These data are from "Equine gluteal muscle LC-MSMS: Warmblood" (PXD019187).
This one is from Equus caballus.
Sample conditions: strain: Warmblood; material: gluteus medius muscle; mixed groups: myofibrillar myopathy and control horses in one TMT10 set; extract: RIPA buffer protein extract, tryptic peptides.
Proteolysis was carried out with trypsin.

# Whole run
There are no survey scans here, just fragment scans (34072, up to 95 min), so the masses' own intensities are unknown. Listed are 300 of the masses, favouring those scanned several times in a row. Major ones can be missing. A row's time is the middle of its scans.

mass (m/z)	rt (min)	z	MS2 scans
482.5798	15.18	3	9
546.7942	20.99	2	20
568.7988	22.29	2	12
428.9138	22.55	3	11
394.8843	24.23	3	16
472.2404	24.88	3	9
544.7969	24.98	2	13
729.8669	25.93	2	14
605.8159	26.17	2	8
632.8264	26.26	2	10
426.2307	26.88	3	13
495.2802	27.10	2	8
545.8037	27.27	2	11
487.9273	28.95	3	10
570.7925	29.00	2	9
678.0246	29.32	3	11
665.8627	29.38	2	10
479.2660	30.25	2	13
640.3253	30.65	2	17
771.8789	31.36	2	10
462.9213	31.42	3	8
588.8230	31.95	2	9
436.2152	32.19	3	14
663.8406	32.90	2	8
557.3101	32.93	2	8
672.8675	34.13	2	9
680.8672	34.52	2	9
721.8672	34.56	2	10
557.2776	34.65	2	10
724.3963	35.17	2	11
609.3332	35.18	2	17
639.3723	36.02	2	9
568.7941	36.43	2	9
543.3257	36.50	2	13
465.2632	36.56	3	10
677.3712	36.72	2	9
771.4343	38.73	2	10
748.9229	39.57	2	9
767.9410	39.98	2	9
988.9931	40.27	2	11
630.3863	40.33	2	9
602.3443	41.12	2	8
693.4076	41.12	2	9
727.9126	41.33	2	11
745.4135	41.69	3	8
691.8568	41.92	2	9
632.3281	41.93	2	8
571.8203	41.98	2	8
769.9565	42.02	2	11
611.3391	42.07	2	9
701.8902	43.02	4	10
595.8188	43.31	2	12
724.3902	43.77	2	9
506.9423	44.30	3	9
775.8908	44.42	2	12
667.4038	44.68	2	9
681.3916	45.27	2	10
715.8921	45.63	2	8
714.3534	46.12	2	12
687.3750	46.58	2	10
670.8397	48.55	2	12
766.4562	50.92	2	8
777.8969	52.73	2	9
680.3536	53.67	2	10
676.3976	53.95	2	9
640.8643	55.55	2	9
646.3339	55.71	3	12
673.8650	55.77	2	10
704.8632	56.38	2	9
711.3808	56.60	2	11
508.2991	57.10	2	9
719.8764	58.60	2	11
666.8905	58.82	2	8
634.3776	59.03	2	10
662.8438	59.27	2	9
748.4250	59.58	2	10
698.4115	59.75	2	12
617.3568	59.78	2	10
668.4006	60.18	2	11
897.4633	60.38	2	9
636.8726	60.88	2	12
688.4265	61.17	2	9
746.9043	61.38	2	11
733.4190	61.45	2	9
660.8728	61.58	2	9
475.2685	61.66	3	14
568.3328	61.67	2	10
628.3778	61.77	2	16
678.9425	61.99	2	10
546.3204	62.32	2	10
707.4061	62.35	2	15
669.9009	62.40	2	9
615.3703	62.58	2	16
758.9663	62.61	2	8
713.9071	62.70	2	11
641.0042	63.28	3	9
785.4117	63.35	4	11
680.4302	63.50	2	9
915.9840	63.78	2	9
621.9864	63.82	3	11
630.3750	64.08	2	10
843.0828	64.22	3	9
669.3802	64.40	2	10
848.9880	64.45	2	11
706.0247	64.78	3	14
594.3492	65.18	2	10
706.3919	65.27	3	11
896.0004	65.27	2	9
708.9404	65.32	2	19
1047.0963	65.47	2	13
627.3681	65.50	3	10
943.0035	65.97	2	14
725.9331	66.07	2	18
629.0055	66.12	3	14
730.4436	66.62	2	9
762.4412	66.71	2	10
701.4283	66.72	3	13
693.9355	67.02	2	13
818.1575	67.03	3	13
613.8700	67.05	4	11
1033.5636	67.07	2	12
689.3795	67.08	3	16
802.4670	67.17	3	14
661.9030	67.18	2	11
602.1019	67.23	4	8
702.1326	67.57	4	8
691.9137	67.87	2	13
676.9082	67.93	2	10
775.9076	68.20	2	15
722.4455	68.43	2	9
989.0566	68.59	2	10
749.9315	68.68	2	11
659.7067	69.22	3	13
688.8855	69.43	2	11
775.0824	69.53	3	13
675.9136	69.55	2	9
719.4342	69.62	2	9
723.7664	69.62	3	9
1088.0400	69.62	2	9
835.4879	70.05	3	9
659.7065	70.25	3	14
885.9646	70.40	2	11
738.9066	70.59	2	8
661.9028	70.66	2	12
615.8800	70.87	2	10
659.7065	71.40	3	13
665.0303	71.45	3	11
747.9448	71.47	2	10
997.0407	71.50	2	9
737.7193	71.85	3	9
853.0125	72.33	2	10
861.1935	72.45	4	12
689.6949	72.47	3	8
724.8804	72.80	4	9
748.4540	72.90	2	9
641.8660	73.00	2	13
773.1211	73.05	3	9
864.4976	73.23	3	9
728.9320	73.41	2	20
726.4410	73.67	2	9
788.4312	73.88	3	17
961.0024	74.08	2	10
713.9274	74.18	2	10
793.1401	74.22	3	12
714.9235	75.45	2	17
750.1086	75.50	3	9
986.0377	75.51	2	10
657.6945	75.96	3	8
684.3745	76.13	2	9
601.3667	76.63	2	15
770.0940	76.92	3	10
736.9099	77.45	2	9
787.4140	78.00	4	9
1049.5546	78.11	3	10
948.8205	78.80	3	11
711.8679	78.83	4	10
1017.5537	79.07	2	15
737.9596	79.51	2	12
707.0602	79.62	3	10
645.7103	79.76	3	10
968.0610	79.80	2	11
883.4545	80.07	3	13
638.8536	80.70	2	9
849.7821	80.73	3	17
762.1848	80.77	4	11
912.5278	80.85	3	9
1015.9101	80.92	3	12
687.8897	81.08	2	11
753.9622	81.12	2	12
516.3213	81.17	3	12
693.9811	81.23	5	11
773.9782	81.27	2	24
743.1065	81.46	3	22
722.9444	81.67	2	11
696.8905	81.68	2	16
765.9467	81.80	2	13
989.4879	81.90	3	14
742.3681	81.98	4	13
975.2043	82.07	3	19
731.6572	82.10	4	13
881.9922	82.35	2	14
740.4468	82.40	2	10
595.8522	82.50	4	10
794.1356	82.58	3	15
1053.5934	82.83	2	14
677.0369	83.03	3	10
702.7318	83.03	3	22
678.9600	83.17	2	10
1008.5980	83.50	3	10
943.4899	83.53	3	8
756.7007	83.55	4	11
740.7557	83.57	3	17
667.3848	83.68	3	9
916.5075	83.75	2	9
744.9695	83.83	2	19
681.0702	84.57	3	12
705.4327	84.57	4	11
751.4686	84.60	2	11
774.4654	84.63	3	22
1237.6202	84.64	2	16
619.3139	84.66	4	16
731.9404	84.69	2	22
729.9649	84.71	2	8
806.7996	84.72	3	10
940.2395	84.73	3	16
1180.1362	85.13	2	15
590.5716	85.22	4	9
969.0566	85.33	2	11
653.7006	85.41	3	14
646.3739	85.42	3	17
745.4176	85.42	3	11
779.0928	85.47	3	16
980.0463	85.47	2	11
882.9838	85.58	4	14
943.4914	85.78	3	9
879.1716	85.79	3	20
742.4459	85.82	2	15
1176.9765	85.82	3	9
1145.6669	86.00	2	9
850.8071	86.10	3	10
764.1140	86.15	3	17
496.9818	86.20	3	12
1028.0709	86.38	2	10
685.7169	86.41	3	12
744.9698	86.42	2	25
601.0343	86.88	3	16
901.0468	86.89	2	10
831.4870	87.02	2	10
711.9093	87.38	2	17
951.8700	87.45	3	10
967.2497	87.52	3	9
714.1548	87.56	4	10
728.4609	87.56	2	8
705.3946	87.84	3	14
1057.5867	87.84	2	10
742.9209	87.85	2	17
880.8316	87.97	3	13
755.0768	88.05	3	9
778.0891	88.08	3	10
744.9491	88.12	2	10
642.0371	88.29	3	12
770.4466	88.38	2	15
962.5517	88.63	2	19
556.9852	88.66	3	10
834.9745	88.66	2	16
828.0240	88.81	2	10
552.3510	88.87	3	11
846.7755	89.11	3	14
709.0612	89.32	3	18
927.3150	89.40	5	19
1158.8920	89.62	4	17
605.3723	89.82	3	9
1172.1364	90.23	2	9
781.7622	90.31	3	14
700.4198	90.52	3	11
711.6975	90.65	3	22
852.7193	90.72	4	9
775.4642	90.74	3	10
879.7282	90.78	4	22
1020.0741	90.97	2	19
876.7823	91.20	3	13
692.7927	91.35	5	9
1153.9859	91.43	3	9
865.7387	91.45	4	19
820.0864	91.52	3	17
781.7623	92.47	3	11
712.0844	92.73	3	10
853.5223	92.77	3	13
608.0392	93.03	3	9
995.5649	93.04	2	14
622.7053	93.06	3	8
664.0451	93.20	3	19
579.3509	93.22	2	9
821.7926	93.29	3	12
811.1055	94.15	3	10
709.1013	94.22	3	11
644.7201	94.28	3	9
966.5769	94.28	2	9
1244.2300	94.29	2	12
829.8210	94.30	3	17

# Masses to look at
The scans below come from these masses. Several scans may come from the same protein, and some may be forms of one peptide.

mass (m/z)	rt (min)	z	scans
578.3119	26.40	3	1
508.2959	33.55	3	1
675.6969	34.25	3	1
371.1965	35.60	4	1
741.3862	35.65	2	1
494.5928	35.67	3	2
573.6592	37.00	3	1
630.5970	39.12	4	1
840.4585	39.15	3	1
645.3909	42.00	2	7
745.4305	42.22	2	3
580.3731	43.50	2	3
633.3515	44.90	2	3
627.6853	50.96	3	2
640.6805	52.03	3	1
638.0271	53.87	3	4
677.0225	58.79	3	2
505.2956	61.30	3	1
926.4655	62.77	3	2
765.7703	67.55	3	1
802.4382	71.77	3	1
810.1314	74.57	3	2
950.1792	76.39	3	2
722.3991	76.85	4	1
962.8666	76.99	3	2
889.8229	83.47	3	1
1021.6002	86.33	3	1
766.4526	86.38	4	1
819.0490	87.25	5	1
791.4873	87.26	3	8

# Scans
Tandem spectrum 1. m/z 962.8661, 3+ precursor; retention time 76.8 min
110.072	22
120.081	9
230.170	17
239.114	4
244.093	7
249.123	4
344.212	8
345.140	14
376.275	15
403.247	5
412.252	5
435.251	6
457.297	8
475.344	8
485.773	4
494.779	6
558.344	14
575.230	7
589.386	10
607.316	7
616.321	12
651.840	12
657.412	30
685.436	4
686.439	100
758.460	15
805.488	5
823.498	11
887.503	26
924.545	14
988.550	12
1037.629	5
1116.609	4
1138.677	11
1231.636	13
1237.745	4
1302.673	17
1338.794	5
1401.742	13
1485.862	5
Proposed sequence: [TMT6plex]-NLTVTETQDAVFTVTLTHPNVK[TMT6plex] - near certain
Peaks accounted for: 376.275 [y1] | 475.344 [y2] | 589.386 [y3] | 686.439 [y4] | 823.498 [y5] | 412.252 [y5 2+] | 924.545 [y6] | 1037.629 [y7] | 1138.677 [y8] | 1237.745 [y9] | 1338.794 [y10] | 1485.862 [y11] | 344.212 [b1] | 457.297 [b2] | 558.344 [b3] | 657.412 [b4] | 758.460 [b5] | 887.503 [b6] | 988.550 [b7] | 1116.609 [b8] | 1231.636 [b9] | 1302.673 [b10] | 1401.742 [b11] | 239.114 [TH internal] | 244.093 [QD internal] | 249.123 [FT internal] | 345.140 [TQD internal] | 110.072 [H immonium] | 120.081 [F immonium] | 230.170 [whole tag]

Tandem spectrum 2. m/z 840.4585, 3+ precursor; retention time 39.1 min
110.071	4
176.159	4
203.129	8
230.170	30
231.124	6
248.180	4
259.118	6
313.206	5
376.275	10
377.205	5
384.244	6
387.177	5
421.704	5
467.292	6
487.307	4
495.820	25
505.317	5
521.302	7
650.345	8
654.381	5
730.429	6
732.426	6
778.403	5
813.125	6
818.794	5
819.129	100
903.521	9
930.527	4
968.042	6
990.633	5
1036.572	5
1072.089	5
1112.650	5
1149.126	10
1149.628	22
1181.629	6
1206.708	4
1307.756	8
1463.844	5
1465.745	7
Proposed sequence: [TMT6plex]-M[Oxidation]AHEGALTGVTTDQK[TMT6plex]EK[TMT6plex] - near certain
Peaks accounted for: 376.275 [y1] | 505.317 [y2] | 990.633 [y4] | 495.820 [y4 2+] | 1206.708 [y6] | 1307.756 [y7] | 654.381 [y7 2+] | 1463.844 [y9] | 732.426 [y9 2+] | 903.521 [y13 2+] | 968.042 [y14 2+] | 1036.572 [y15 2+] | 1072.089 [y16 2+] | 377.205 [b1] | 421.704 [b6 2+] | 487.307 [y2-H2O] | 384.244 [b2-CH4SO] | 521.302 [b3-CH4SO] | 650.345 [b4-CH4SO] | 778.403 [b6-CH4SO] | 1465.745 [b13-CH4SO] | 819.129 [prec-CH4SO 3+] | 110.071 [H immonium] | 230.170 [whole tag]

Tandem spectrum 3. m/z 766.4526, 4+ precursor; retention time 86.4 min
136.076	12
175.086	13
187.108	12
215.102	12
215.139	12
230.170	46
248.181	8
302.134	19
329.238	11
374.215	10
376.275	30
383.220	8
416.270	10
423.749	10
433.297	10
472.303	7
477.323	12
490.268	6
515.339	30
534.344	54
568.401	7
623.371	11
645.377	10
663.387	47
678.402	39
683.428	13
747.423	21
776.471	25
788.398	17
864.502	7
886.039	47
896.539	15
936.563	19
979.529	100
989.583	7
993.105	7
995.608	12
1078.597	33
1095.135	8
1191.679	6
Proposed sequence: [TMT6plex]-VSVYSVDVITPLK[TMT6plex]DVNVIEGTK[TMT6plex] - near certain
Peaks accounted for: 376.275 [y1] | 477.323 [y2] | 534.344 [y3] | 663.387 [y4] | 776.471 [y5] | 989.583 [y7] | 886.039 [y12 2+] | 936.563 [y13 2+] | 993.105 [y14 2+] | 329.238 [b1] | 416.270 [b2] | 515.339 [b3] | 678.402 [b4] | 864.502 [b6] | 979.529 [b7] | 1078.597 [b8] | 1191.679 [b9] | 645.377 [y4-H2O] | 747.423 [b5-H2O] | 187.108 [SV internal] | 215.102 [VD internal] | 215.139 [IT internal] | 302.134 [SVD internal] | 568.401 [PLK[TMT6plex] internal] | 683.428 [PLK[TMT6plex]D internal] | 896.539 [PLK[TMT6plex]DVN internal] | 136.076 [Y immonium] | 230.170 [whole tag]

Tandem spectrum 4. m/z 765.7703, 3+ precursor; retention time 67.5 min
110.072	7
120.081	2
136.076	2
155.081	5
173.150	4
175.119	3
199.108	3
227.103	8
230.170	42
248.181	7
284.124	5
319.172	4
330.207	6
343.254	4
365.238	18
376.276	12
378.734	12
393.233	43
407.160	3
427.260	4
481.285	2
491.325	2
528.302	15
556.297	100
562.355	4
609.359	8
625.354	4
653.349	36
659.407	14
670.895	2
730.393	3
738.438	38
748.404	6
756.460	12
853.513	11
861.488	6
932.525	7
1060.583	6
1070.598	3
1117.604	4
Proposed sequence: [TMT6plex]-TQTSTLAQGPEVPPPWK[TMT6plex] - very likely
Peaks accounted for: 376.276 [y1] | 562.355 [y2] | 659.407 [y3] | 330.207 [y3 2+] | 756.460 [y4] | 378.734 [y4 2+] | 853.513 [y5] | 427.260 [y5 2+] | 748.404 [b5] | 861.488 [b6] | 932.525 [b7] | 1060.583 [b8] | 1117.604 [b9] | 730.393 [b5-H2O] | 284.124 [GPE internal] | 230.170 [whole tag]

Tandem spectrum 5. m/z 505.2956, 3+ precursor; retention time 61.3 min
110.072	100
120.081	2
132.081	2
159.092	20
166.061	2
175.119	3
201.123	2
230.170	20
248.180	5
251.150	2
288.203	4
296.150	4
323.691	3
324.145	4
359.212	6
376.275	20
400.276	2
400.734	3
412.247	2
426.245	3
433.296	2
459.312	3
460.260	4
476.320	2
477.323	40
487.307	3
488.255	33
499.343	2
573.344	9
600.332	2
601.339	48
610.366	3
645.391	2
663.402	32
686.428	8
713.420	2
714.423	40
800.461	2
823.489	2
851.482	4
Proposed sequence: [TMT6plex]-EELLHWTK[TMT6plex] - near certain
Peaks accounted for: 376.275 [y1] | 477.323 [y2] | 663.402 [y3] | 800.461 [y4] | 400.734 [y4 2+] | 359.212 [b1] | 488.255 [b2] | 601.339 [b3] | 714.423 [b4] | 851.482 [b5] | 426.245 [b5 2+] | 459.312 [y2-H2O] | 645.391 [y3-H2O] | 323.691 [y3-NH3 2+] | 460.260 [a2] | 573.344 [a3] | 686.428 [a4] | 823.489 [a5] | 251.150 [LH internal] | 296.150 [HW-CO internal] | 324.145 [HW internal] | 110.072 [H immonium] | 159.092 [W immonium] | 230.170 [whole tag]

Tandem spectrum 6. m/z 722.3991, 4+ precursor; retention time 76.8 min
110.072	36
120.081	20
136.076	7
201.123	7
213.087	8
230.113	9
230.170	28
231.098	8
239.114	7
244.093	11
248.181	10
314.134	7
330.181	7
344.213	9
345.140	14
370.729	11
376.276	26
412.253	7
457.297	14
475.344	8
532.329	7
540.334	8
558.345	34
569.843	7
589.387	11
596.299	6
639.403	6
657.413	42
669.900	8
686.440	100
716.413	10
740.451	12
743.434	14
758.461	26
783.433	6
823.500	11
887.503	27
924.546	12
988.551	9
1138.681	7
Same neutral mass as scan 1, in a different charge state and at about the same time. The peaks in common include that scan's y1, y2, y3, y4, y5, y5 2+, y6 and y8.
Proposed sequence: [TMT6plex]-NLTVTETQDAVFTVTLTHPNVK[TMT6plex] - near certain
Peaks accounted for: 376.276 [y1] | 475.344 [y2] | 589.387 [y3] | 686.440 [y4] | 823.500 [y5] | 412.253 [y5 2+] | 924.546 [y6] | 1138.681 [y8] | 569.843 [y8 2+] | 669.900 [y10 2+] | 743.434 [y11 2+] | 344.213 [b1] | 457.297 [b2] | 558.345 [b3] | 657.413 [b4] | 758.461 [b5] | 887.503 [b6] | 988.551 [b7] | 540.334 [b3-H2O] | 639.403 [b4-H2O] | 740.451 [b5-H2O] | 201.123 [TV internal] | 213.087 [TE-H2O internal] | 230.113 [TQ internal] | 231.098 [TE internal] | 239.114 [TH internal] | 244.093 [QD internal] | 345.140 [TQD internal] | 110.072 [H immonium] | 120.081 [F immonium] | 230.170 [whole tag]

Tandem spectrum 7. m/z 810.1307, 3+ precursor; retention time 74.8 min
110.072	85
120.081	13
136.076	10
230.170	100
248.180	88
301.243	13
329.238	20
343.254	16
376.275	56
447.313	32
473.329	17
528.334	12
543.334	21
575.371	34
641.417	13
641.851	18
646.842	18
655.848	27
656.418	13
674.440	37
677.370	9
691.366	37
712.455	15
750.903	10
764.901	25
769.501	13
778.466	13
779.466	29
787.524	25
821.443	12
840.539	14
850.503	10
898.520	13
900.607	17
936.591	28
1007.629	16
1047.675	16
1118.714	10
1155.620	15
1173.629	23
Proposed sequence: [TMT6plex]-AINIAGETSSHAFLLVQAK[TMT6plex] - near certain
Peaks accounted for: 376.275 [y1] | 447.313 [y2] | 575.371 [y3] | 674.440 [y4] | 787.524 [y5] | 900.607 [y6] | 1047.675 [y7] | 1118.714 [y8] | 528.334 [b3] | 641.417 [b4] | 712.455 [b5] | 898.520 [b7] | 1173.629 [b10] | 655.848 [b11 2+] | 691.366 [b12 2+] | 764.901 [b13 2+] | 821.443 [b14 2+] | 1155.620 [b10-H2O] | 646.842 [b11-H2O 2+] | 110.072 [H immonium] | 120.081 [F immonium] | 230.170 [whole tag]

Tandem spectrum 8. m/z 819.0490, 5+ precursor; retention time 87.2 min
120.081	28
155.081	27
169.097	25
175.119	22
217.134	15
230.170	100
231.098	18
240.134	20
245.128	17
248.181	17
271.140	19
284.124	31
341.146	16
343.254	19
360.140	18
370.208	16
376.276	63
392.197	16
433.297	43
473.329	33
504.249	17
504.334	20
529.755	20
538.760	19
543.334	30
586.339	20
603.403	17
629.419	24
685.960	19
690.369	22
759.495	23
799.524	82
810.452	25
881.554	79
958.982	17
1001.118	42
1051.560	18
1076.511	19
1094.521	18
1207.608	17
Proposed sequence: [TMT6plex]-DVVM[Oxidation]TDTSITEEIAGPGEPAAPFFITK[TMT6plex]PVVQK[TMT6plex] - very likely
Peaks accounted for: 376.276 [y1] | 504.334 [y2] | 603.403 [y3] | 799.524 [y5] | 629.419 [y7 2+] | 685.960 [y8 2+] | 759.495 [y9 2+] | 881.554 [y11 2+] | 1001.118 [y14 2+] | 543.334 [b3] | 690.369 [b4] | 1094.521 [b8] | 1207.608 [b9] | 1076.511 [b8-H2O] | 155.081 [GP internal] | 169.097 [PA internal] | 217.134 [PF-CO internal] | 231.098 [TE internal] | 240.134 [PAA internal] | 245.128 [PF internal] | 284.124 [PGE internal] | 341.146 [GPGE internal] | 360.140 [TEE internal] | 392.197 [PFF internal] | 120.081 [F immonium] | 230.170 [whole tag]

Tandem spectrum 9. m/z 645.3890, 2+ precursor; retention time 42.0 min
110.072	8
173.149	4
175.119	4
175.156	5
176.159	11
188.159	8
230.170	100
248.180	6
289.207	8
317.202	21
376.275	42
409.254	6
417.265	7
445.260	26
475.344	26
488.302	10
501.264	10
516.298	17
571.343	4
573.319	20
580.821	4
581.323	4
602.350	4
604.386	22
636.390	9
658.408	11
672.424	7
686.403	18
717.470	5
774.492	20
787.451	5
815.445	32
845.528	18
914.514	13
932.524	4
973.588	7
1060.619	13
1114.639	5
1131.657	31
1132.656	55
Proposed sequence: [TMT6plex]-SQAGIEVK[TMT6plex] - near certain
Peaks accounted for: 376.275 [y1] | 475.344 [y2] | 604.386 [y3] | 717.470 [y4] | 774.492 [y5] | 845.528 [y6] | 973.588 [y7] | 317.202 [b1] | 445.260 [b2] | 516.298 [b3] | 573.319 [b4] | 686.403 [b5] | 815.445 [b6] | 914.514 [b7] | 289.207 [a1] | 417.265 [a2] | 488.302 [a3] | 658.408 [a5] | 787.451 [a6] | 636.390 [prec-H2O 2+] | 230.170 [whole tag]

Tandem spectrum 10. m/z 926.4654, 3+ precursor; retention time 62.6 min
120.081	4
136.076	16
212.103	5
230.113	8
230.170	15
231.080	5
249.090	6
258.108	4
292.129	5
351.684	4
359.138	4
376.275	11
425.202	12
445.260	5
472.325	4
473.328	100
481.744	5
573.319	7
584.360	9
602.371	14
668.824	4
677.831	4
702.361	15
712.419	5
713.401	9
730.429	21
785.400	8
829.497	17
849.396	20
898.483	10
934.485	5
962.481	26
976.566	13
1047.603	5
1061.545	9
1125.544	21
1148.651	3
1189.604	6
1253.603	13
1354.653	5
Proposed sequence: [TMT6plex]-SQQEM[Oxidation]LYQTQM[Oxidation]TAFVQEPK[TMT6plex] - near certain
Peaks accounted for: 376.275 [y1] | 473.328 [y2] | 602.371 [y3] | 730.429 [y4] | 829.497 [y5] | 976.566 [y6] | 1047.603 [y7] | 1148.651 [y8] | 445.260 [b2] | 573.319 [b3] | 702.361 [b4] | 849.396 [b5] | 962.481 [b6] | 1125.544 [b7] | 1253.603 [b8] | 1354.653 [b9] | 584.360 [y3-H2O] | 712.419 [y4-H2O] | 713.401 [y4-NH3] | 785.400 [b5-CH4SO] | 898.483 [b6-CH4SO] | 1061.545 [b7-CH4SO] | 1189.604 [b8-CH4SO] | 934.485 [a6] | 212.103 [QT-H2O internal] | 230.113 [QT internal] | 231.080 [M[Oxidation]T-H2O internal] | 249.090 [M[Oxidation]T internal] | 258.108 [QE internal] | 292.129 [YQ internal] | 120.081 [F immonium] | 136.076 [Y immonium] | 230.170 [whole tag]

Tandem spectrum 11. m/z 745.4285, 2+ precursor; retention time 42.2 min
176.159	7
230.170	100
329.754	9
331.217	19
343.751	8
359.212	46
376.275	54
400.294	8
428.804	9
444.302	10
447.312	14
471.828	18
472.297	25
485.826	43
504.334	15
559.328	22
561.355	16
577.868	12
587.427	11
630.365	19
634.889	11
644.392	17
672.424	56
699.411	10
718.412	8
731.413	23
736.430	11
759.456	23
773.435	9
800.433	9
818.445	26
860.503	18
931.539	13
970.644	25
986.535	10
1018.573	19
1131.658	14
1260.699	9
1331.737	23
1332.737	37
Proposed sequence: [TMT6plex]-ELSATSPAQK[TMT6plex] - near certain
Peaks accounted for: 376.275 [y1] | 504.334 [y2] | 672.424 [y4] | 759.456 [y5] | 860.503 [y6] | 931.539 [y7] | 1018.573 [y8] | 1131.658 [y9] | 359.212 [b1] | 472.297 [b2] | 559.328 [b3] | 630.365 [b4] | 731.413 [b5] | 818.445 [b6] | 986.535 [b8] | 800.433 [b6-H2O] | 331.217 [a1] | 444.302 [a2] | 736.430 [prec-H2O 2+] | 230.170 [whole tag]

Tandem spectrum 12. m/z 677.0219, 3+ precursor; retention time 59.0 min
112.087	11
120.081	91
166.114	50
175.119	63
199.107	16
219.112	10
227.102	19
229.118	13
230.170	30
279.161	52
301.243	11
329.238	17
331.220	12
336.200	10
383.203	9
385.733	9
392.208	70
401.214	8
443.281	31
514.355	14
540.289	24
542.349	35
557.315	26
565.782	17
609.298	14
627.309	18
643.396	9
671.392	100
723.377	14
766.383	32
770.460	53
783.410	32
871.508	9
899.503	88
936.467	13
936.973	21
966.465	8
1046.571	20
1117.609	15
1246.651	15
Proposed sequence: [TMT6plex]-VNVEVEFAEPEPERR - near certain
Peaks accounted for: 175.119 [y1] | 331.220 [y2] | 166.114 [y2 2+] | 557.315 [y4] | 279.161 [y4 2+] | 783.410 [y6] | 392.208 [y6 2+] | 565.782 [y9 2+] | 329.238 [b1] | 443.281 [b2] | 542.349 [b3] | 671.392 [b4] | 770.460 [b5] | 899.503 [b6] | 1046.571 [b7] | 1117.609 [b8] | 1246.651 [b9] | 540.289 [y4-NH3] | 766.383 [y6-NH3] | 383.203 [y6-H2O 2+] | 966.465 [y8-NH3] | 301.243 [a1] | 514.355 [a3] | 643.396 [a4] | 871.508 [a6] | 199.107 [EP-CO internal] | 219.112 [FA internal] | 227.102 [EP internal] | 229.118 [VE internal] | 609.298 [PEPER internal] | 112.087 [R-NH3 immonium] | 120.081 [F immonium] | 230.170 [whole tag]

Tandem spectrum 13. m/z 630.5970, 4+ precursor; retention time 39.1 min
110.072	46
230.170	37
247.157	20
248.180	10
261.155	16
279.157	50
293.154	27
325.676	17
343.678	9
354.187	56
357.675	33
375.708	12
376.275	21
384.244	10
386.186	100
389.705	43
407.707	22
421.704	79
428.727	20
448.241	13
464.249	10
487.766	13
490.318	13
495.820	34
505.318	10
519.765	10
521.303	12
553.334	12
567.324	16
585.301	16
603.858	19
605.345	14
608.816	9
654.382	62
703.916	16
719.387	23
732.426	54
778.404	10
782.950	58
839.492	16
The same neutral mass as scan 2, at another charge and at about the same time. Shared peaks include that scan's b6 2+, y1, y2, y4 2+, y7 2+ and y9 2+.
Proposed sequence: [TMT6plex]-M[Oxidation]AHEGALTGVTTDQK[TMT6plex]EK[TMT6plex] - near certain
Peaks accounted for: 376.275 [y1] | 505.318 [y2] | 495.820 [y4 2+] | 553.334 [y5 2+] | 603.858 [y6 2+] | 654.382 [y7 2+] | 703.916 [y8 2+] | 732.426 [y9 2+] | 782.950 [y10 2+] | 839.492 [y11 2+] | 448.241 [b2] | 585.301 [b3] | 293.154 [b3 2+] | 357.675 [b4 2+] | 386.186 [b5 2+] | 421.704 [b6 2+] | 384.244 [b2-CH4SO] | 521.303 [b3-CH4SO] | 778.404 [b6-CH4SO] | 519.765 [b8-H2O 2+] | 110.072 [H immonium] | 230.170 [whole tag]

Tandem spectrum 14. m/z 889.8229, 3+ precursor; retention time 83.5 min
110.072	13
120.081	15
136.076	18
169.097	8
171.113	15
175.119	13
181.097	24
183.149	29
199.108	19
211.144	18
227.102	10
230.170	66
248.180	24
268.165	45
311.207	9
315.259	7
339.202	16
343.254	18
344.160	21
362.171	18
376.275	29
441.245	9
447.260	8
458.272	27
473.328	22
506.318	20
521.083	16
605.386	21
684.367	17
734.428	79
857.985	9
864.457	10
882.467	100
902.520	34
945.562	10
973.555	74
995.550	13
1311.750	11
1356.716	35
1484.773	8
Proposed sequence: [TMT6plex]-LYVEPAAPLGAPTYIPTPEPVSR - near certain
Peaks accounted for: 175.119 [y1] | 458.272 [y4] | 684.367 [y6] | 882.467 [y8] | 995.550 [y9] | 1356.716 [y12] | 1484.773 [y14] | 343.254 [b1] | 506.318 [b2] | 605.386 [b3] | 734.428 [b4] | 902.520 [b6] | 973.555 [b7] | 1311.750 [b11] | 441.245 [y4-NH3] | 864.457 [y8-H2O] | 315.259 [a1] | 945.562 [a7] | 169.097 [PA internal] | 171.113 [LG internal] | 181.097 [PT-H2O internal] | 183.149 [PL-CO internal] | 199.108 [PT internal] | 211.144 [PL internal] | 227.102 [EP internal] | 268.165 [PLG internal] | 339.202 [APLG internal] | 344.160 [PTY-H2O internal] | 362.171 [PTY internal] | 136.076 [Y immonium] | 230.170 [whole tag]

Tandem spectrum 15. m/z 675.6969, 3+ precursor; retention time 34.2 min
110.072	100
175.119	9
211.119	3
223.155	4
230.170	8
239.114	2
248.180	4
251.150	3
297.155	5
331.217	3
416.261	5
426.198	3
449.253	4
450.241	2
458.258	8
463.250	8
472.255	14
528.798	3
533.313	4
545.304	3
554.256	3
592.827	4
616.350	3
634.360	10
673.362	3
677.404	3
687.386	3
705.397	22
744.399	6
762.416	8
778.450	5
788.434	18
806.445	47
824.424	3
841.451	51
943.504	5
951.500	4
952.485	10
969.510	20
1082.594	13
Proposed sequence: [TMT6plex]-TTTTATHIQPAQEQIR - near certain
Peaks accounted for: 175.119 [y1] | 416.261 [y3] | 545.304 [y4] | 673.362 [y5] | 744.399 [y6] | 841.451 [y7] | 969.510 [y8] | 1082.594 [y9] | 331.217 [b1] | 533.313 [b3] | 634.360 [b4] | 705.397 [b5] | 806.445 [b6] | 943.504 [b7] | 472.255 [b7 2+] | 528.798 [b8 2+] | 592.827 [b9 2+] | 824.424 [y7-NH3] | 951.500 [y8-H2O] | 952.485 [y8-NH3] | 616.350 [b4-H2O] | 687.386 [b5-H2O] | 788.434 [b6-H2O] | 463.250 [b7-H2O 2+] | 677.404 [a5] | 778.450 [a6] | 211.119 [TH-CO internal] | 223.155 [HI-CO internal] | 239.114 [TH internal] | 251.150 [HI internal] | 297.155 [QPA internal] | 426.198 [PAQE internal] | 554.256 [PAQEQ internal] | 110.072 [H immonium] | 230.170 [whole tag]

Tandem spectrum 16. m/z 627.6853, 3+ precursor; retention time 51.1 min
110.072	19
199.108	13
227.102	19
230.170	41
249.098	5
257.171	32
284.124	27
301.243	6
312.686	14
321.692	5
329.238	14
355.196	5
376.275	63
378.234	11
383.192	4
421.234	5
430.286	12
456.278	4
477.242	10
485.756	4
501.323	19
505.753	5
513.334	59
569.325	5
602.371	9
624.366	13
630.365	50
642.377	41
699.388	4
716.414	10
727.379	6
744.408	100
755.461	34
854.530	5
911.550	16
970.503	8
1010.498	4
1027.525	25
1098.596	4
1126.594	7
Proposed sequence: [TMT6plex]-VTAENPEGVIEHK[TMT6plex] - near certain
Peaks accounted for: 376.275 [y1] | 513.334 [y2] | 257.171 [y2 2+] | 642.377 [y3] | 321.692 [y3 2+] | 755.461 [y4] | 378.234 [y4 2+] | 854.530 [y5] | 911.550 [y6] | 456.278 [y6 2+] | 569.325 [y8 2+] | 329.238 [b1] | 430.286 [b2] | 501.323 [b3] | 630.365 [b4] | 744.408 [b5] | 970.503 [b7] | 1027.525 [b8] | 1126.594 [b9] | 624.366 [y3-H2O] | 312.686 [y3-H2O 2+] | 727.379 [b5-NH3] | 1010.498 [b8-NH3] | 301.243 [a1] | 602.371 [a4] | 716.414 [a5] | 1098.596 [a9] | 199.108 [PE-CO internal] | 227.102 [PE internal] | 284.124 [PEG internal] | 383.192 [PEGV internal] | 110.072 [H immonium] | 230.170 [whole tag]

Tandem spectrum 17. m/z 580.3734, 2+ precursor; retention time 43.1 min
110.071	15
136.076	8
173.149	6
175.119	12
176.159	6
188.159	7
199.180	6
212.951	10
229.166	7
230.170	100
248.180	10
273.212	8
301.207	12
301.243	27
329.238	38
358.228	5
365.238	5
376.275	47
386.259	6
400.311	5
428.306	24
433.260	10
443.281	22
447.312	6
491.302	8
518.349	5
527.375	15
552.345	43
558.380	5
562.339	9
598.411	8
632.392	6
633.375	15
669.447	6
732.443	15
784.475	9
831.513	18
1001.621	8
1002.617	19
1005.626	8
Proposed sequence: [TMT6plex]-VVVAADK[TMT6plex] - near certain
Peaks accounted for: 376.275 [y1] | 491.302 [y2] | 562.339 [y3] | 633.375 [y4] | 732.443 [y5] | 831.513 [y6] | 329.238 [b1] | 428.306 [b2] | 527.375 [b3] | 598.411 [b4] | 669.447 [b5] | 784.475 [b6] | 301.243 [a1] | 400.311 [a2] | 230.170 [whole tag]

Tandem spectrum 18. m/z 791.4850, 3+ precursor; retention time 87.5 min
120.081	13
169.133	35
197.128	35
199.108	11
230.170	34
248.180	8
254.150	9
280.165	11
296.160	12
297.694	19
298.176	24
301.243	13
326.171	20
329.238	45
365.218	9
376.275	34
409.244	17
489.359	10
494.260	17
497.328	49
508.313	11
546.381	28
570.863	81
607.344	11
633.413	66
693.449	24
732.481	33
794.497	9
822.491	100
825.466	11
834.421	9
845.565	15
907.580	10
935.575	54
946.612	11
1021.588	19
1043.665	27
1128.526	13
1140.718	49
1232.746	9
Proposed sequence: [TMT6plex]-VPAPVEIPVTPPTLVSGLK[TMT6plex] - near certain
Peaks accounted for: 376.275 [y1] | 489.359 [y2] | 546.381 [y3] | 633.413 [y4] | 732.481 [y5] | 845.565 [y6] | 946.612 [y7] | 1043.665 [y8] | 1140.718 [y9] | 570.863 [y9 2+] | 329.238 [b1] | 497.328 [b3] | 693.449 [b5] | 822.491 [b6] | 935.575 [b7] | 1232.746 [b10] | 301.243 [a1] | 794.497 [a6] | 907.580 [a7] | 169.133 [PV-CO internal] | 197.128 [PV internal] | 199.108 [TP internal] | 280.165 [PVT-H2O internal] | 296.160 [TPP internal] | 298.176 [PVT internal] | 326.171 [PVE internal] | 365.218 [PAPV internal] | 409.244 [PPTL internal] | 494.260 [PAPVE internal] | 508.313 [PPTLV internal] | 607.344 [PAPVEI internal] | 230.170 [whole tag]

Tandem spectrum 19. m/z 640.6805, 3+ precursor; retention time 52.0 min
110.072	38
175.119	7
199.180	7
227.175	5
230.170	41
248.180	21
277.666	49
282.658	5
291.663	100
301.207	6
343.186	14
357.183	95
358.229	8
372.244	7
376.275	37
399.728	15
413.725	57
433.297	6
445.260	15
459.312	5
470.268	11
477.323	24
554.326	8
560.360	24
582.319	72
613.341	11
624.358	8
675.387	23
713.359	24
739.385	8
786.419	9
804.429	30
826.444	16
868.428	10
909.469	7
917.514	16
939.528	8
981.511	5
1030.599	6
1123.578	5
Proposed sequence: [TMT6plex]-QSHMLLIEDM[Oxidation]TK[TMT6plex] - near certain
Peaks accounted for: 376.275 [y1] | 477.323 [y2] | 624.358 [y3] | 739.385 [y4] | 868.428 [y5] | 981.511 [y6] | 358.229 [b1] | 445.260 [b2] | 582.319 [b3] | 291.663 [b3 2+] | 713.359 [b4] | 357.183 [b4 2+] | 826.444 [b5] | 413.725 [b5 2+] | 939.528 [b6] | 470.268 [b6 2+] | 459.312 [y2-H2O] | 560.360 [y3-CH4SO] | 675.387 [y4-CH4SO] | 804.429 [y5-CH4SO] | 917.514 [y6-CH4SO] | 1030.599 [y7-CH4SO] | 282.658 [b3-H2O 2+] | 554.326 [a3] | 199.180 [LL-CO internal] | 227.175 [LL internal] | 110.072 [H immonium] | 230.170 [whole tag]

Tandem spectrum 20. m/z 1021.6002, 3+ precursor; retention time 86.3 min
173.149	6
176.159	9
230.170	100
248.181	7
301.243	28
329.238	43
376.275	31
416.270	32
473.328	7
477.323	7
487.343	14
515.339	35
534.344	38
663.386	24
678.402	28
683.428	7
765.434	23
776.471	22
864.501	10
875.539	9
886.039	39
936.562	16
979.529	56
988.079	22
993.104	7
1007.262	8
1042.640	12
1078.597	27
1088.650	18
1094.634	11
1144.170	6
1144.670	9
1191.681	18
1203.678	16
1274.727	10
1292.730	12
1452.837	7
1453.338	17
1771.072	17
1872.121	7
Same neutral mass as scan 3, in a different charge state and at about the same time. Shared peaks include scan 3's y1, y2, y3, y4, y5, y12 2+, y13 2+ and y14 2+.
Proposed sequence: [TMT6plex]-VSVYSVDVITPLK[TMT6plex]DVNVIEGTK[TMT6plex] - near certain
Peaks accounted for: 376.275 [y1] | 477.323 [y2] | 534.344 [y3] | 663.386 [y4] | 776.471 [y5] | 875.539 [y6] | 1088.650 [y8] | 1203.678 [y9] | 1771.072 [y12] | 886.039 [y12 2+] | 1872.121 [y13] | 936.562 [y13 2+] | 993.104 [y14 2+] | 1042.640 [y15 2+] | 1274.727 [y19 2+] | 329.238 [b1] | 416.270 [b2] | 515.339 [b3] | 678.402 [b4] | 765.434 [b5] | 864.501 [b6] | 979.529 [b7] | 1078.597 [b8] | 1191.681 [b9] | 1292.730 [b10] | 988.079 [b14 2+] | 1094.634 [b16 2+] | 1144.170 [b17 2+] | 301.243 [a1] | 487.343 [a3] | 683.428 [PLK[TMT6plex]D internal] | 230.170 [whole tag] | 1144.670 [b17 2+ 13C]

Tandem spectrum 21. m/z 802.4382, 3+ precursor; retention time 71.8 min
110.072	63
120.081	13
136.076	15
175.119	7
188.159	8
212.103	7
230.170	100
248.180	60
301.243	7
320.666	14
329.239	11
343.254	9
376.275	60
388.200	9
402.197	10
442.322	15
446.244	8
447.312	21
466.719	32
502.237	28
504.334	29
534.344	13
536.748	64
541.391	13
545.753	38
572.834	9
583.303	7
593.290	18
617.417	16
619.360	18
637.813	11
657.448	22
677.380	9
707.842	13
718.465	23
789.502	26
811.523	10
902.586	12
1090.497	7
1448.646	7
Proposed sequence: [TMT6plex]-TDHGYEASIAGTAIATLQK[TMT6plex] - near certain
Peaks accounted for: 376.275 [y1] | 504.334 [y2] | 617.417 [y3] | 718.465 [y4] | 789.502 [y5] | 902.586 [y6] | 446.244 [b2] | 583.303 [b3] | 320.666 [b4 2+] | 402.197 [b5 2+] | 466.719 [b6 2+] | 502.237 [b7 2+] | 1090.497 [b8] | 545.753 [b8 2+] | 637.813 [b10 2+] | 536.748 [b8-H2O 2+] | 593.290 [b9-H2O 2+] | 707.842 [b12-H2O 2+] | 110.072 [H immonium] | 136.076 [Y immonium] | 230.170 [whole tag]

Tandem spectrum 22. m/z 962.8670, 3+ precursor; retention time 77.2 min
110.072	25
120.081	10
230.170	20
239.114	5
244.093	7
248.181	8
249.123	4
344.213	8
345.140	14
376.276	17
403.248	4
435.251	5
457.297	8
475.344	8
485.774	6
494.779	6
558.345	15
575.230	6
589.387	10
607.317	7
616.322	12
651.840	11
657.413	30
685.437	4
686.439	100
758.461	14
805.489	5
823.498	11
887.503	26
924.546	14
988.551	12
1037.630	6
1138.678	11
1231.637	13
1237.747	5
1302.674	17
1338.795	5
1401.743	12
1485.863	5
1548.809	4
The same precursor as scan 1 and at about the same time. The peaks in common include scan 1's y4, y5, y6, y7, y8, y9, y10 and y11.
Proposed sequence: [TMT6plex]-NLTVTETQDAVFTVTLTHPNVK[TMT6plex] - near certain
Peaks accounted for: 376.276 [y1] | 475.344 [y2] | 589.387 [y3] | 686.439 [y4] | 823.498 [y5] | 924.546 [y6] | 1037.630 [y7] | 1138.678 [y8] | 1237.747 [y9] | 1338.795 [y10] | 1485.863 [y11] | 344.213 [b1] | 457.297 [b2] | 558.345 [b3] | 657.413 [b4] | 758.461 [b5] | 887.503 [b6] | 988.551 [b7] | 1231.637 [b9] | 1302.674 [b10] | 1401.743 [b11] | 1548.809 [b12] | 239.114 [TH internal] | 244.093 [QD internal] | 249.123 [FT internal] | 345.140 [TQD internal] | 110.072 [H immonium] | 120.081 [F immonium] | 230.170 [whole tag]

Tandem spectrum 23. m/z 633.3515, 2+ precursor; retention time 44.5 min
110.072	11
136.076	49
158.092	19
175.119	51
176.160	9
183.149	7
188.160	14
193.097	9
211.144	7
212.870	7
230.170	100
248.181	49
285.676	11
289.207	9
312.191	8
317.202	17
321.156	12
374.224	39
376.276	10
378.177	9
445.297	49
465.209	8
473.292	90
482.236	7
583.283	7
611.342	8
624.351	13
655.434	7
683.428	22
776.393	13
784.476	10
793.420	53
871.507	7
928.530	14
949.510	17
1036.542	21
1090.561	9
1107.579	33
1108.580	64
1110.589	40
Proposed sequence: [TMT6plex]-SGVPLTSGYR - near certain
Peaks accounted for: 175.119 [y1] | 482.236 [y4] | 583.283 [y5] | 793.420 [y7] | 949.510 [y9] | 317.202 [b1] | 374.224 [b2] | 473.292 [b3] | 683.428 [b5] | 784.476 [b6] | 871.507 [b7] | 928.530 [b8] | 158.092 [y1-NH3] | 321.156 [y2-NH3] | 378.177 [y3-NH3] | 465.209 [y4-NH3] | 776.393 [y7-NH3] | 289.207 [a1] | 445.297 [a3] | 655.434 [a5] | 624.351 [prec-H2O 2+] | 183.149 [PL-CO internal] | 211.144 [PL internal] | 312.191 [PLT internal] | 136.076 [Y immonium] | 230.170 [whole tag]

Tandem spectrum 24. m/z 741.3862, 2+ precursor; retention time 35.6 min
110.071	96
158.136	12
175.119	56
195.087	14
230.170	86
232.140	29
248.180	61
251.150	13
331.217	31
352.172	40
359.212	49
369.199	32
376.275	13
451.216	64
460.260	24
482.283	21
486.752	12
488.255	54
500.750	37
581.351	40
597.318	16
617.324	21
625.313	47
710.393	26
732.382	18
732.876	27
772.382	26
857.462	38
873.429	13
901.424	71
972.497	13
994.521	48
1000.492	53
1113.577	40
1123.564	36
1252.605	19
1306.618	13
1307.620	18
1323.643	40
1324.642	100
Proposed sequence: [TMT6plex]-EEHFEVLHGR - near certain
Peaks accounted for: 175.119 [y1] | 232.140 [y2] | 369.199 [y3] | 482.283 [y4] | 581.351 [y5] | 710.393 [y6] | 857.462 [y7] | 994.521 [y8] | 1123.564 [y9] | 359.212 [b1] | 488.255 [b2] | 625.313 [b3] | 772.382 [b4] | 901.424 [b5] | 451.216 [b5 2+] | 1000.492 [b6] | 500.750 [b6 2+] | 1113.577 [b7] | 352.172 [y3-NH3] | 331.217 [a1] | 460.260 [a2] | 597.318 [a3] | 873.429 [a5] | 972.497 [a6] | 732.382 [prec-H2O 2+] | 732.876 [prec-NH3 2+] | 195.087 [HG internal] | 251.150 [LH internal] | 110.071 [H immonium] | 230.170 [whole tag]

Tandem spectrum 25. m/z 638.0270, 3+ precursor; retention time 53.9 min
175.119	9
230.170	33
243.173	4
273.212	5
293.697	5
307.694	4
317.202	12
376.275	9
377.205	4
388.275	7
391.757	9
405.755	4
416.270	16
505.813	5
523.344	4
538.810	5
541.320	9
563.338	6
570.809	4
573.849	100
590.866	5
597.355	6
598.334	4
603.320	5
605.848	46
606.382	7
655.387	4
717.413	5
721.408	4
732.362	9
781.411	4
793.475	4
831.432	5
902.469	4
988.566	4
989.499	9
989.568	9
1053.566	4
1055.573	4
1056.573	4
Proposed sequence: [TMT6plex]-VREPVISAVEQTAQR - near certain
Peaks accounted for: 175.119 [y1] | 603.320 [y5] | 732.362 [y6] | 831.432 [y7] | 902.469 [y8] | 989.499 [y9] | 243.173 [b2 2+] | 307.694 [b3 2+] | 405.755 [b5 2+] | 505.813 [b7 2+] | 590.866 [b9 2+] | 655.387 [b10 2+] | 597.355 [b3-NH3] | 793.475 [b5-NH3] | 230.170 [whole tag]

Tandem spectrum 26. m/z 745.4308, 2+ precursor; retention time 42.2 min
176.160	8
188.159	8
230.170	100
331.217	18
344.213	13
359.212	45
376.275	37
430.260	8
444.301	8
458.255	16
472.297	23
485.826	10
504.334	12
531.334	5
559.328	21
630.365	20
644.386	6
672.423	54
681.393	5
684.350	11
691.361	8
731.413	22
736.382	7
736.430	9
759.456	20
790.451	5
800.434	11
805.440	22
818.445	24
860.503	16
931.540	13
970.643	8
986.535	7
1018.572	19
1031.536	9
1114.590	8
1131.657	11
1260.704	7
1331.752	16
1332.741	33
The same precursor as scan 11 and at about the same time. Recurring here: that scan's y1, y2, y4, y5, y6, y7, y8 and y9.
Proposed sequence: [TMT6plex]-ELSATSPAQK[TMT6plex] - near certain
Peaks accounted for: 376.275 [y1] | 504.334 [y2] | 672.423 [y4] | 759.456 [y5] | 860.503 [y6] | 931.540 [y7] | 1018.572 [y8] | 1131.657 [y9] | 359.212 [b1] | 472.297 [b2] | 559.328 [b3] | 630.365 [b4] | 731.413 [b5] | 818.445 [b6] | 986.535 [b8] | 1114.590 [b9] | 800.434 [b6-H2O] | 331.217 [a1] | 444.301 [a2] | 531.334 [a3] | 790.451 [a6] | 736.430 [prec-H2O 2+] | 230.170 [whole tag]

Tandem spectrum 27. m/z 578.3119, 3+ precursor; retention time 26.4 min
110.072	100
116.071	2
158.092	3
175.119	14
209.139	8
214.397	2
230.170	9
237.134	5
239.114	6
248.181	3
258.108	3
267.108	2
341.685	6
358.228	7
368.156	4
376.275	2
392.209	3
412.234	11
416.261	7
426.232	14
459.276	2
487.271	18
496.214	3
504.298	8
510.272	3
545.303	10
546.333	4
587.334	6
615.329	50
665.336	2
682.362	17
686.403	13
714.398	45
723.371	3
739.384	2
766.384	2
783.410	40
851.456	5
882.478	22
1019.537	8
Proposed sequence: [TMT6plex]-QEQVHVTHEQIR - near certain
Peaks accounted for: 175.119 [y1] | 416.261 [y3] | 545.303 [y4] | 682.362 [y5] | 341.685 [y5 2+] | 783.410 [y6] | 392.209 [y6 2+] | 882.478 [y7] | 1019.537 [y8] | 510.272 [y8 2+] | 358.228 [b1] | 487.271 [b2] | 615.329 [b3] | 714.398 [b4] | 851.456 [b5] | 426.232 [b5 2+] | 723.371 [b10 2+] | 158.092 [y1-NH3] | 665.336 [y5-NH3] | 766.384 [y6-NH3] | 459.276 [a2] | 587.334 [a3] | 686.403 [a4] | 209.139 [VH-CO internal] | 237.134 [VH internal] | 239.114 [TH internal] | 258.108 [EQ internal] | 267.108 [HE internal] | 368.156 [THE internal] | 496.214 [THEQ internal] | 110.072 [H immonium] | 230.170 [whole tag]

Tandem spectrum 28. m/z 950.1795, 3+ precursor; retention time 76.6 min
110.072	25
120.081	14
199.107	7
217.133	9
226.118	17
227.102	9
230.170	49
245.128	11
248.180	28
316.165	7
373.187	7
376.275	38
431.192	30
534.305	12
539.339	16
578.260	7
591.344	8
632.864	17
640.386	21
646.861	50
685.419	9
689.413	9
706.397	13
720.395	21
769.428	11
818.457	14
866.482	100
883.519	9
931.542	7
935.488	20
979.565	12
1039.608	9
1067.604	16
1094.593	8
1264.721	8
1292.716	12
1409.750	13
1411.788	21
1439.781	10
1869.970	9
Proposed sequence: [TMT6plex]-VRAEPTPSPQFPFADIPETYK[TMT6plex] - near certain
Peaks accounted for: 376.275 [y1] | 539.339 [y2] | 640.386 [y3] | 769.428 [y4] | 866.482 [y5] | 979.565 [y6] | 1094.593 [y7] | 1409.750 [y10] | 685.419 [b4] | 883.519 [b6] | 1067.604 [b8] | 534.305 [b8 2+] | 1292.716 [b10] | 646.861 [b10 2+] | 1439.781 [b11] | 720.395 [b11 2+] | 1869.970 [b15] | 935.488 [b15 2+] | 1039.608 [a8] | 1264.721 [a10] | 1411.788 [a11] | 199.107 [PT internal] | 217.133 [FP-CO internal] | 226.118 [PQ internal] | 227.102 [EP internal] | 245.128 [FP internal] | 316.165 [PFA internal] | 373.187 [PQF internal] | 431.192 [PFAD internal] | 120.081 [F immonium] | 230.170 [whole tag]

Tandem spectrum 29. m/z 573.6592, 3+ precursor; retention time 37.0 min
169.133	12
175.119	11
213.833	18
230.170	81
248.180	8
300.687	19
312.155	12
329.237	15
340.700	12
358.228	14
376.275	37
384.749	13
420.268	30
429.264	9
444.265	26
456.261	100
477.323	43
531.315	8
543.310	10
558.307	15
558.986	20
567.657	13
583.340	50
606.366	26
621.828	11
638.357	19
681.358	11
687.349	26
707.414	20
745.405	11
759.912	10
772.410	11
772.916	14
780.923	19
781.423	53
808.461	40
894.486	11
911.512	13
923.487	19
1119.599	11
Proposed sequence: [TMT6plex]-VDRPVDTTETK[TMT6plex] - near certain
Peaks accounted for: 376.275 [y1] | 477.323 [y2] | 606.366 [y3] | 707.414 [y4] | 808.461 [y5] | 923.487 [y6] | 1119.599 [y8] | 638.357 [y9 2+] | 329.237 [b1] | 444.265 [b2] | 300.687 [b3 2+] | 911.512 [b6] | 456.261 [b6 2+] | 621.828 [b9 2+] | 583.340 [b3-NH3] | 340.700 [b4-NH3 2+] | 894.486 [b6-NH3] | 567.657 [prec-H2O 3+] | 312.155 [PVD internal] | 230.170 [whole tag]

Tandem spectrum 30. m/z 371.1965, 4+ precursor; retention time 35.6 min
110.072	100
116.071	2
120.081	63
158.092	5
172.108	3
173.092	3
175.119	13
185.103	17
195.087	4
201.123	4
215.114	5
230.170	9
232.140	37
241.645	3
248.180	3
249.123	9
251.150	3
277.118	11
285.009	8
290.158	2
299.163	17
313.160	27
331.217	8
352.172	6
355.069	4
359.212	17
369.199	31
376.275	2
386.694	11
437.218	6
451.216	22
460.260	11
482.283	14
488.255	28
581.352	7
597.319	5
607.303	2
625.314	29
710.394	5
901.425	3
The same neutral mass as scan 24, at another charge and at about the same time. Shared peaks include that scan's b5, b5 2+, y1, y2, y3, y4, y5 and y6.
Proposed sequence: [TMT6plex]-EEHFEVLHGR - near certain
Peaks accounted for: 175.119 [y1] | 232.140 [y2] | 369.199 [y3] | 185.103 [y3 2+] | 482.283 [y4] | 241.645 [y4 2+] | 581.352 [y5] | 710.394 [y6] | 359.212 [b1] | 488.255 [b2] | 625.314 [b3] | 313.160 [b3 2+] | 386.694 [b4 2+] | 901.425 [b5] | 451.216 [b5 2+] | 158.092 [y1-NH3] | 215.114 [y2-NH3] | 352.172 [y3-NH3] | 607.303 [b3-H2O] | 331.217 [a1] | 460.260 [a2] | 597.319 [a3] | 195.087 [HG internal] | 249.123 [FE-CO internal] | 251.150 [LH internal] | 277.118 [FE internal] | 110.072 [H immonium] | 120.081 [F immonium] | 230.170 [whole tag]

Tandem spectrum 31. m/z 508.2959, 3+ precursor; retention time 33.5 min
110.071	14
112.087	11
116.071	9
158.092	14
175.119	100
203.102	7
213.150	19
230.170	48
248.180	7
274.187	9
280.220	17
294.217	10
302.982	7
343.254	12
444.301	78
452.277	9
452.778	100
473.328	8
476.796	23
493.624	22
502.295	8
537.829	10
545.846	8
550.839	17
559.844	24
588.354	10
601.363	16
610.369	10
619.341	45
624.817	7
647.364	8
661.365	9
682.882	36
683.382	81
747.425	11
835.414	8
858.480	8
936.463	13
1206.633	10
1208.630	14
Proposed sequence: [TMT6plex]-K[TMT6plex]TTDLTTER - near certain
Peaks accounted for: 175.119 [y1] | 619.341 [y5] | 835.414 [y7] | 936.463 [y8] | 294.217 [b1 2+] | 452.778 [b4 2+] | 559.844 [b6 2+] | 610.369 [b7 2+] | 158.092 [y1-NH3] | 550.839 [b6-H2O 2+] | 601.363 [b7-H2O 2+] | 502.295 [prec-H2O 3+] | 203.102 [TT internal] | 112.087 [R-NH3 immonium] | 230.170 [whole tag]

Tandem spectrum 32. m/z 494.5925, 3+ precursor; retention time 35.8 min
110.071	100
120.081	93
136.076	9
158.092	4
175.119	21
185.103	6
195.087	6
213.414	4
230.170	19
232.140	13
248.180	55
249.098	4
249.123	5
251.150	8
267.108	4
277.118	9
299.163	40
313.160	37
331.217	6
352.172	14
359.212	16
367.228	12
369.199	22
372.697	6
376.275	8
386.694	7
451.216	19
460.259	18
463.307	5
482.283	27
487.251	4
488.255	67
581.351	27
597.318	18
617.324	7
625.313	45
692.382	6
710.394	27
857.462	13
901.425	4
The same neutral mass as scan 30, in a different charge state and at about the same time. The peaks in common include scan 30's b5 2+, y1, y2, y3, y3 2+, y4, y5 and y6.
Proposed sequence: [TMT6plex]-EEHFEVLHGR - near certain
Peaks accounted for: 175.119 [y1] | 232.140 [y2] | 369.199 [y3] | 185.103 [y3 2+] | 482.283 [y4] | 581.351 [y5] | 710.394 [y6] | 857.462 [y7] | 359.212 [b1] | 488.255 [b2] | 625.313 [b3] | 313.160 [b3 2+] | 386.694 [b4 2+] | 901.425 [b5] | 451.216 [b5 2+] | 158.092 [y1-NH3] | 352.172 [y3-NH3] | 692.382 [y6-H2O] | 331.217 [a1] | 460.259 [a2] | 597.318 [a3] | 195.087 [HG internal] | 249.098 [EH-H2O internal] | 249.123 [FE-CO internal] | 251.150 [LH internal] | 267.108 [EH internal] | 277.118 [FE internal] | 110.071 [H immonium] | 120.081 [F immonium] | 230.170 [whole tag]

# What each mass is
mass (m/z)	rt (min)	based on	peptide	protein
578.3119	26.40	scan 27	[TMT6plex]-QEQVHVTHEQIR	TTN
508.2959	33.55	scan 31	[TMT6plex]-K[TMT6plex]TTDLTTER	TTN
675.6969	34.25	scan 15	[TMT6plex]-TTTTATHIQPAQEQIR	TTN
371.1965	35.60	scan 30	[TMT6plex]-EEHFEVLHGR	TTN
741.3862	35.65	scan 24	[TMT6plex]-EEHFEVLHGR	TTN
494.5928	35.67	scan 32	[TMT6plex]-EEHFEVLHGR	TTN
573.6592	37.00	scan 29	[TMT6plex]-VDRPVDTTETK[TMT6plex]	TTN
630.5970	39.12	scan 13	[TMT6plex]-M[Oxidation]AHEGALTGVTTDQK[TMT6plex]EK[TMT6plex]	TTN
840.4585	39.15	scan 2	[TMT6plex]-M[Oxidation]AHEGALTGVTTDQK[TMT6plex]EK[TMT6plex]	TTN
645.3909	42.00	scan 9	[TMT6plex]-SQAGIEVK[TMT6plex]	TTN
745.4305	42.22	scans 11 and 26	[TMT6plex]-ELSATSPAQK[TMT6plex]	TTN
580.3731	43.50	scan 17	[TMT6plex]-VVVAADK[TMT6plex]	TTN
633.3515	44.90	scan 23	[TMT6plex]-SGVPLTSGYR	TTN
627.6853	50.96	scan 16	[TMT6plex]-VTAENPEGVIEHK[TMT6plex]	TTN
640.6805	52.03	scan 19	[TMT6plex]-QSHMLLIEDM[Oxidation]TK[TMT6plex]	TTN
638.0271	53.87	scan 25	[TMT6plex]-VREPVISAVEQTAQR	TTN
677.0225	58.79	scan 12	[TMT6plex]-VNVEVEFAEPEPERR	TTN
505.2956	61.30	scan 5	[TMT6plex]-EELLHWTK[TMT6plex]	TTN
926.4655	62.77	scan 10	[TMT6plex]-SQQEM[Oxidation]LYQTQM[Oxidation]TAFVQEPK[TMT6plex]	TTN
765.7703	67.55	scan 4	[TMT6plex]-TQTSTLAQGPEVPPPWK[TMT6plex]	TTN
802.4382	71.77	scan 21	[TMT6plex]-TDHGYEASIAGTAIATLQK[TMT6plex]	TTN
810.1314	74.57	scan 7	[TMT6plex]-AINIAGETSSHAFLLVQAK[TMT6plex]	TTN
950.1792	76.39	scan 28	[TMT6plex]-VRAEPTPSPQFPFADIPETYK[TMT6plex]	TTN
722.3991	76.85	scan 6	[TMT6plex]-NLTVTETQDAVFTVTLTHPNVK[TMT6plex]	TTN
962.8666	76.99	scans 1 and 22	[TMT6plex]-NLTVTETQDAVFTVTLTHPNVK[TMT6plex]	TTN
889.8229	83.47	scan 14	[TMT6plex]-LYVEPAAPLGAPTYIPTPEPVSR	TTN
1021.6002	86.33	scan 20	[TMT6plex]-VSVYSVDVITPLK[TMT6plex]DVNVIEGTK[TMT6plex]	TTN
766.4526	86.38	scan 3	[TMT6plex]-VSVYSVDVITPLK[TMT6plex]DVNVIEGTK[TMT6plex]	TTN
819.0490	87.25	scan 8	[TMT6plex]-DVVM[Oxidation]TDTSITEEIAGPGEPAAPFFITK[TMT6plex]PVVQK[TMT6plex]	TTN
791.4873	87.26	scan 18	[TMT6plex]-VPAPVEIPVTPPTLVSGLK[TMT6plex]	TTN

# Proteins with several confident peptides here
- Scans 1, 2, 3, 4, 5, 6, 7, 8, 9, 10, 11, 12, 13, 14, 15, 16, 17, 18, 19, 20, 21, 22, 23, 24, 25, 26, 27, 28, 29, 30, 31 and 32: 25 peptides of Titin (TTN, A0A9L0SSX3). These scans cover residues 327-343, 434-464, 475-481, 498-509, 652-660, 685-713, 730-758, 772-781, 791-809, 920-951, 977-986, 1042-1060, 1238-1260, 1504-1518, 1681-1697, 1771-1783, 1823-1833, 1895-1902, 2012-2030, 2267-2278, 2299-2320 and 2574-2595 of its 33401 residues.